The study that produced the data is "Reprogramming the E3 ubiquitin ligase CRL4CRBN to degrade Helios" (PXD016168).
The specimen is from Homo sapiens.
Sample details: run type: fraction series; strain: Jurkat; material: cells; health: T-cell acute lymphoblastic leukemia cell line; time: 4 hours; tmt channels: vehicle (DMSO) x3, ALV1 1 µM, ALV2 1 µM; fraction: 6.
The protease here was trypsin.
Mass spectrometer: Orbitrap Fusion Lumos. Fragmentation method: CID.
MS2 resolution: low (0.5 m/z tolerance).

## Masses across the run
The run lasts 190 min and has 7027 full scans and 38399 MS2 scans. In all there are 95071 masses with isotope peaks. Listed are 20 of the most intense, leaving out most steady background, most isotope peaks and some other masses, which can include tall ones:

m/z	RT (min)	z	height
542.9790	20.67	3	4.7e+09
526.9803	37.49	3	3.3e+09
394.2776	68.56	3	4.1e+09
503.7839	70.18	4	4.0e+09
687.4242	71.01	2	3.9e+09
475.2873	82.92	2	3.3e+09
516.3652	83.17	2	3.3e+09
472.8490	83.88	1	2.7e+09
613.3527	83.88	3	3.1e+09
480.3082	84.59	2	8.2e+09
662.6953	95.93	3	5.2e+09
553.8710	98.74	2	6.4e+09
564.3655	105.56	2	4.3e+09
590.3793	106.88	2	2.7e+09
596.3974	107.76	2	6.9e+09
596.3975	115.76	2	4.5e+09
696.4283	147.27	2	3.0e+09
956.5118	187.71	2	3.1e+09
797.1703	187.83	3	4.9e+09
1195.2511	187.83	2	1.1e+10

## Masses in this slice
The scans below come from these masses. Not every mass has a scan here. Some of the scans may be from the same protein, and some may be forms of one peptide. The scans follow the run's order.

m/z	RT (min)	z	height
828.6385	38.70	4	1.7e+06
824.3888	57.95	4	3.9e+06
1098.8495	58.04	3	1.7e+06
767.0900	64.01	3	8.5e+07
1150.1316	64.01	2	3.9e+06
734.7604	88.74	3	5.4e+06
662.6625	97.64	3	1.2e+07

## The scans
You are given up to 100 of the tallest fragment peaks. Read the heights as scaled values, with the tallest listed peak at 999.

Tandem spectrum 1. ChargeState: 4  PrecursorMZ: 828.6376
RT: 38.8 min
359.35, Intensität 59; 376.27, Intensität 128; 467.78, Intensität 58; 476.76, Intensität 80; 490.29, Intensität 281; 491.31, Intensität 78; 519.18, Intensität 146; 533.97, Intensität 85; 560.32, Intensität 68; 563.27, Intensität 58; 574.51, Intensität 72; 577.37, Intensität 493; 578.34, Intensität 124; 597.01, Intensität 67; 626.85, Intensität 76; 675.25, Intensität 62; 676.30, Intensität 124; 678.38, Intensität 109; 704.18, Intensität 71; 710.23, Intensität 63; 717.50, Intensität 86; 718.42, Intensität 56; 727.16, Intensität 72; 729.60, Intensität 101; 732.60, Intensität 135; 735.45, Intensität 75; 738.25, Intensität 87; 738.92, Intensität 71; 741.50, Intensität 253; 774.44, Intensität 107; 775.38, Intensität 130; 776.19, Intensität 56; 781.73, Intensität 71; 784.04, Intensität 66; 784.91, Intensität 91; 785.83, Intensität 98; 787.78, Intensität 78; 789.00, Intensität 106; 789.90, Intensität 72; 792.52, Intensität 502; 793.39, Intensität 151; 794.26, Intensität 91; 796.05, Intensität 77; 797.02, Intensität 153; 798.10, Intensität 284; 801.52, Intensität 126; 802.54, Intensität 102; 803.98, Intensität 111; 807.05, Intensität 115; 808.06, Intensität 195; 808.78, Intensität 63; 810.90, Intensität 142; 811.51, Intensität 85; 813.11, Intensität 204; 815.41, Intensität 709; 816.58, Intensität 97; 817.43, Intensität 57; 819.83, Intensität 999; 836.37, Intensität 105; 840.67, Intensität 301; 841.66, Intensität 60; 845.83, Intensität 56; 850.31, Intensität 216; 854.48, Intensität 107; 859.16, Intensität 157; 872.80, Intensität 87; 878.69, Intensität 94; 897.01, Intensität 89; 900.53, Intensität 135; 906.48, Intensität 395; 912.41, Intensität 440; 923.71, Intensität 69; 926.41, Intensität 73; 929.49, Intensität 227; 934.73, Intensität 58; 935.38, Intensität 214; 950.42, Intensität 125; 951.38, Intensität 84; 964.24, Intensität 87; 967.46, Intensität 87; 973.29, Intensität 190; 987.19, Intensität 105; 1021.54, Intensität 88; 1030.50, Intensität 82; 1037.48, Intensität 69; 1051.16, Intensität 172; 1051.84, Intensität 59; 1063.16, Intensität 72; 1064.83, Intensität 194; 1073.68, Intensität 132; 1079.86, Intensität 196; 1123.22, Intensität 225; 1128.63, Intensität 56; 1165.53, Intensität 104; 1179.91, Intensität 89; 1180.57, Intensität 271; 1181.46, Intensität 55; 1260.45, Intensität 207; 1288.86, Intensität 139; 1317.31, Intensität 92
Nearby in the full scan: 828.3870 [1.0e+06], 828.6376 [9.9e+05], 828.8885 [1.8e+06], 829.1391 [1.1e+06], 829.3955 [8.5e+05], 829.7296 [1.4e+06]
Candidates:
- [+229.1629]-ADM[+15.9949]LC[+57.0215]NSQSNDILQHQGSNC[+57.0215]GGTSNK[+229.1629] at M+1 (0.90)
Explained peaks: 376.27: y1+, 490.29: y2+, 491.31: y2+ M+1, 533.97: y8++, 560.32: y3-NH3+, 563.27: b3+, 577.37: y3+, 578.34: y3+ M+1, 676.30: b4+, 678.38: y4+, 735.45: y5+, 774.44: y6-H2O+, 792.52: y6+, 793.39: y6+ M+1, 836.37: b5+, 854.48: b13++, 859.16: y14++, 906.48: y15-H2O++, 950.42: b6+, 951.38: b6+ M+1, 973.29: y16++, 987.19: b15++, 1037.48: b7+, 1051.16: b16++, 1073.68: y18++, 1079.86: b17++, 1123.22: b18++, 1165.53: b8+, 1260.45: b20++, 1288.86: b21++, 1317.31: b22++

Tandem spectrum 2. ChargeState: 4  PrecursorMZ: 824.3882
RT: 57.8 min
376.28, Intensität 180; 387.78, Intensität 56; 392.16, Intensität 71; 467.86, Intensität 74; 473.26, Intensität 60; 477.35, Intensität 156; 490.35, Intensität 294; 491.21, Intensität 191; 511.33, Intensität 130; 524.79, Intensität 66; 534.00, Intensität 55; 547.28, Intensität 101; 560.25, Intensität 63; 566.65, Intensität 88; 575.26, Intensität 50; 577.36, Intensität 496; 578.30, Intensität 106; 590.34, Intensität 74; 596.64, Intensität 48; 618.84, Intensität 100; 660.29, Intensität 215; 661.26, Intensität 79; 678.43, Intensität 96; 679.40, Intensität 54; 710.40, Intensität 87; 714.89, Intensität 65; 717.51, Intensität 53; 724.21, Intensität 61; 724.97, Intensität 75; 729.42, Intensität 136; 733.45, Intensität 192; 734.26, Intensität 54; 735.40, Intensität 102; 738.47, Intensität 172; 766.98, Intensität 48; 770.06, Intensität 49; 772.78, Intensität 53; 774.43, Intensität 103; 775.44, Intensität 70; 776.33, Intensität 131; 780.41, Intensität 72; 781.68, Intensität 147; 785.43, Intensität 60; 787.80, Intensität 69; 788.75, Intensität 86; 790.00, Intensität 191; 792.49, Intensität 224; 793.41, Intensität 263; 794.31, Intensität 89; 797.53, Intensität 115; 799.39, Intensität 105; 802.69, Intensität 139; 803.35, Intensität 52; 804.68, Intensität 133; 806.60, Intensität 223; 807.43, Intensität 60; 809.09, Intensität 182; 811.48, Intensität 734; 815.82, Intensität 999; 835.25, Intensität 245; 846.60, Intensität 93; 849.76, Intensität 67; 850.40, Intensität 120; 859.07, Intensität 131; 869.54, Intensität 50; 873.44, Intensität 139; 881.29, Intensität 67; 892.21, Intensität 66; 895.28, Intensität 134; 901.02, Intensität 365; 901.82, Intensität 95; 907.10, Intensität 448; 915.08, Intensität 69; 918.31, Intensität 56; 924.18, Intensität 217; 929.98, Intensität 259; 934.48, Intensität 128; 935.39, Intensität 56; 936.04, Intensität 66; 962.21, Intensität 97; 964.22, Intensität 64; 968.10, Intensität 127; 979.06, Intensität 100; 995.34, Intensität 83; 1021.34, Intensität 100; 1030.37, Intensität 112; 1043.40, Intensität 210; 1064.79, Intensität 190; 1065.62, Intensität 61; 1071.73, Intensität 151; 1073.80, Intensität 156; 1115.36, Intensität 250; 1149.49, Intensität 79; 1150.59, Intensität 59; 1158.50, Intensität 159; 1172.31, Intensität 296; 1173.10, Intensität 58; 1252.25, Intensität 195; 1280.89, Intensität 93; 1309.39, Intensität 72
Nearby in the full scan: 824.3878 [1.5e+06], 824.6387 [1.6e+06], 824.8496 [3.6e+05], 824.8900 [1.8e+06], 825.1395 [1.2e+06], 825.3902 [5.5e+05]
Candidates:
- [+229.1629]-ADMLC[+57.0215]NSQSNDILQHQGSNC[+57.0215]GGTSNK[+229.1629] (0.99)
Explained peaks: 376.28: y1+, 473.26: y2-NH3+, 490.35: y2+, 547.28: b3+, 577.36: y3+, 578.30: y3+ M+1, 660.29: b4+, 661.26: b4+ M+1, 678.43: y4+, 679.40: y4+ M+1, 717.51: y5-H2O+, 735.40: y5+, 738.47: y12++, 774.43: y6-H2O+, 792.49: y6+, 802.69: y13++, 846.60: b13++, 859.07: y14++, 934.48: b6+, 935.39: b6+ M+1, 979.06: b15++, 1071.73: b17++, 1073.80: y18++, 1115.36: b18++, 1149.49: b8+, 1150.59: b8+ M+1, 1172.31: b19++ or y20-H2O++, 1252.25: b20++, 1280.89: b21++

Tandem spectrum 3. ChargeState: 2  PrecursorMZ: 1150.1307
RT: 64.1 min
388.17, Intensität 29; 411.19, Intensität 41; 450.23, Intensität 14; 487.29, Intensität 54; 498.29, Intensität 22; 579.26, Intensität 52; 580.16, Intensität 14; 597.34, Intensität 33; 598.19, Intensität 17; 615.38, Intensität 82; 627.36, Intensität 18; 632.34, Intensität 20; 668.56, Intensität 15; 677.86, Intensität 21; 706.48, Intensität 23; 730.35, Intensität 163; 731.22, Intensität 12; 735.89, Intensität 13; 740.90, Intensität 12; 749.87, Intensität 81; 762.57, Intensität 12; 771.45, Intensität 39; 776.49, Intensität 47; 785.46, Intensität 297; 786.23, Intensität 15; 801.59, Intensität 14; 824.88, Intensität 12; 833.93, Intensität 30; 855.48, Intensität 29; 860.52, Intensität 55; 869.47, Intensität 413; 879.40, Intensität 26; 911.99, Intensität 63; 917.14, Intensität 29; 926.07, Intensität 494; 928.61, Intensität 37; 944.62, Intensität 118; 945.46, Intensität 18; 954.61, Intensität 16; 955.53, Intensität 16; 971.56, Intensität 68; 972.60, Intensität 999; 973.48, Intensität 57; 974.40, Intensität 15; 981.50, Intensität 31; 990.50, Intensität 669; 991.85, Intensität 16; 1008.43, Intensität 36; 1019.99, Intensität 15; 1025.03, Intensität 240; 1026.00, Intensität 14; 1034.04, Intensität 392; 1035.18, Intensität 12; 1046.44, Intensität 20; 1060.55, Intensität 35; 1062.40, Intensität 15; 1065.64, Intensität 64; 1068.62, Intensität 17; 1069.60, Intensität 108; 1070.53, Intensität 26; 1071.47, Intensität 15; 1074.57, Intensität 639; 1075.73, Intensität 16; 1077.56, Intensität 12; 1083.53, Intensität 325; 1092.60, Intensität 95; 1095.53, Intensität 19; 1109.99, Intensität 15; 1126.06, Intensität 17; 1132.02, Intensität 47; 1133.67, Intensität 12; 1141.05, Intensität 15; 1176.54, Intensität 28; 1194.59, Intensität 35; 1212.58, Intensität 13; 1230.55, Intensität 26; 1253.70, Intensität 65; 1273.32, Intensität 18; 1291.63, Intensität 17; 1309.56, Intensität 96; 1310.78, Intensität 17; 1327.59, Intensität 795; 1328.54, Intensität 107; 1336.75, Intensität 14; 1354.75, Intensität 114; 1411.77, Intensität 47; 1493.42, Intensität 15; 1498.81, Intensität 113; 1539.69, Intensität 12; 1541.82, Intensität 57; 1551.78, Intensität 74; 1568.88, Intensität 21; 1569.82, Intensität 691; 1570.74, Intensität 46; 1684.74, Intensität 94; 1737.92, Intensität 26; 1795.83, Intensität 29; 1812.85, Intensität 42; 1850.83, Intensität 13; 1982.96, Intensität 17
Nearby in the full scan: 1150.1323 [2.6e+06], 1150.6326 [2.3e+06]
Candidates:
- [+229.1629]-SAVQK[+229.1629]PPSTGSAPAIESVD (0.99)
Explained peaks: 388.17: b2+, 487.29: b3+, 597.34: b4-H2O+, 598.19: b4-H2O+ M+1, 615.38: b4+, 677.86: b9++, 706.48: b10++, 730.35: y7+, 731.22: y7+ M+1, 749.87: b11++, 785.46: b12++, 869.47: b14++, 926.07: b15++, 944.62: a5+, 972.60: b5+, 973.48: b5+ M+1, 990.50: b16++, 1025.03: b17-H2O++, 1034.04: b17++, 1069.60: b6+, 1070.53: b6+ M+1, 1074.57: b18-H2O++, 1083.53: b18++, 1230.55: y13+, 1253.70: b8+, 1309.56: y14-H2O+, 1327.59: y14+, 1328.54: y14+ M+1, 1354.75: b9+, 1411.77: b10+, 1498.81: b11+, 1541.82: a12+, 1551.78: b12-H2O+, 1569.82: b12+, 1570.74: b12+ M+1, 1684.74: y15+, 1737.92: b14+, 1795.83: y16-NH3+, 1812.85: y16+

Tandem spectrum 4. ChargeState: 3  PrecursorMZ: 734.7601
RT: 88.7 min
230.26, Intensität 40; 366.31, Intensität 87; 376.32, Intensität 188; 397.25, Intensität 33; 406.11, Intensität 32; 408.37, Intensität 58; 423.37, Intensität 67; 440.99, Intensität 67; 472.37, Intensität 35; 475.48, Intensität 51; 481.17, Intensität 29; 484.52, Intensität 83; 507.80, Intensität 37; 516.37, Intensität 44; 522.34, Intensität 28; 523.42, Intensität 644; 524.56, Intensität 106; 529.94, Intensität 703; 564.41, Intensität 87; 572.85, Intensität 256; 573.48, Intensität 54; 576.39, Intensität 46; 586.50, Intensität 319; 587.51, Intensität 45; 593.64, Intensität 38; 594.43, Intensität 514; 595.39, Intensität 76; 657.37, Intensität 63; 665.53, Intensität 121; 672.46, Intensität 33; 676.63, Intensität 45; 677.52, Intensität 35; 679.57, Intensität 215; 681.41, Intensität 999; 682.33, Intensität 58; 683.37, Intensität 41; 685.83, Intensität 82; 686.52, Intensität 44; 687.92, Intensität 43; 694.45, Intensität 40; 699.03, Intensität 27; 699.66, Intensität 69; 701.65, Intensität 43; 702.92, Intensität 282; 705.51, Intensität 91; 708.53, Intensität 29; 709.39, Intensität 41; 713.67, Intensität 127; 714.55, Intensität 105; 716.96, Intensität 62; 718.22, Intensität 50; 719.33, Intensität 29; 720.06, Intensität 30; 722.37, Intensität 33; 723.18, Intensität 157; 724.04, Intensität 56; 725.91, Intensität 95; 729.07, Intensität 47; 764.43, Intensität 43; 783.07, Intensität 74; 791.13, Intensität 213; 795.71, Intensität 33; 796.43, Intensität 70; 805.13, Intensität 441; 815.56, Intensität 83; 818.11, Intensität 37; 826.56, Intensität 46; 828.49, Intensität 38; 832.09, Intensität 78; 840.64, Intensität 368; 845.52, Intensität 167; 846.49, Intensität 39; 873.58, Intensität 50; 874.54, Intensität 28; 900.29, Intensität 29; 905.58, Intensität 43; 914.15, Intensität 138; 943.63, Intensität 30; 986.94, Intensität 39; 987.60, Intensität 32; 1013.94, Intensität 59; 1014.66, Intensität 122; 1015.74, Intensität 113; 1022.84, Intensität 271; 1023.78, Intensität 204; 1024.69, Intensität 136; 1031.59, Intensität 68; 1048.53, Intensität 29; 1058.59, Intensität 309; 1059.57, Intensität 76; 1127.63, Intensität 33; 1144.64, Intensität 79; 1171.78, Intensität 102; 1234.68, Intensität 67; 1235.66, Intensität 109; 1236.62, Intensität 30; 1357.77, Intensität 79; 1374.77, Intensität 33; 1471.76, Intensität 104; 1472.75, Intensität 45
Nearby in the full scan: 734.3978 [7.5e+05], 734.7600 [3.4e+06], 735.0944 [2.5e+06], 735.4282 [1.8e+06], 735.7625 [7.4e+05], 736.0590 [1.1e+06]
Candidates:
- [+229.1629]-K[+229.1629]VEQDLWNHAFK[+229.1629] (0.99)
Explained peaks: 366.31: y4++, 376.32: y1+, 472.37: b4++, 516.37: y6++, 523.42: y2+, 524.56: y2+ M+1, 529.94: b5++, 572.85: y7++, 576.39: y3-H2O+, 586.50: b6++, 594.43: y3+, 595.39: y3+ M+1, 679.57: b7++, 686.52: b2+, 694.45: y9++, 805.13: b9++, 815.56: b3+, 828.49: y5-NH3+, 840.64: b10++, 845.52: y5+, 846.49: y5+ M+1, 914.15: b11++, 943.63: b4+, 1031.59: y6+, 1058.59: b5+, 1059.57: b5+ M+1, 1144.64: y7+, 1171.78: b6+, 1357.77: b7+, 1471.76: b8+, 1472.75: b8+ M+1

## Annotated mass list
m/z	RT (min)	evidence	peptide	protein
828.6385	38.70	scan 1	[+229.1629]-ADM[+15.9949]LC[+57.0215]NSQSNDILQHQGSNC[+57.0215]GGTSNK[+229.1629] at M+1	TXLNG
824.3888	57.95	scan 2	[+229.1629]-ADMLC[+57.0215]NSQSNDILQHQGSNC[+57.0215]GGTSNK[+229.1629]	TXLNG
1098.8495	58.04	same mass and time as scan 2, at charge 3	[+229.1629]-ADMLC[+57.0215]NSQSNDILQHQGSNC[+57.0215]GGTSNK[+229.1629]	TXLNG
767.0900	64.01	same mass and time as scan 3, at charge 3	[+229.1629]-SAVQK[+229.1629]PPSTGSAPAIESVD	TXLNG
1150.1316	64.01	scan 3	[+229.1629]-SAVQK[+229.1629]PPSTGSAPAIESVD	TXLNG
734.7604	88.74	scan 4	[+229.1629]-K[+229.1629]VEQDLWNHAFK[+229.1629]	SMG7
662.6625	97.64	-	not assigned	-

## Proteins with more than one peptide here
- Scans 1, 2 and 3: 2 peptides of Gamma-taxilin (TXLNG, Q9NUQ3). These scans cover residues 52-77 and 510-528 of its 528 residues.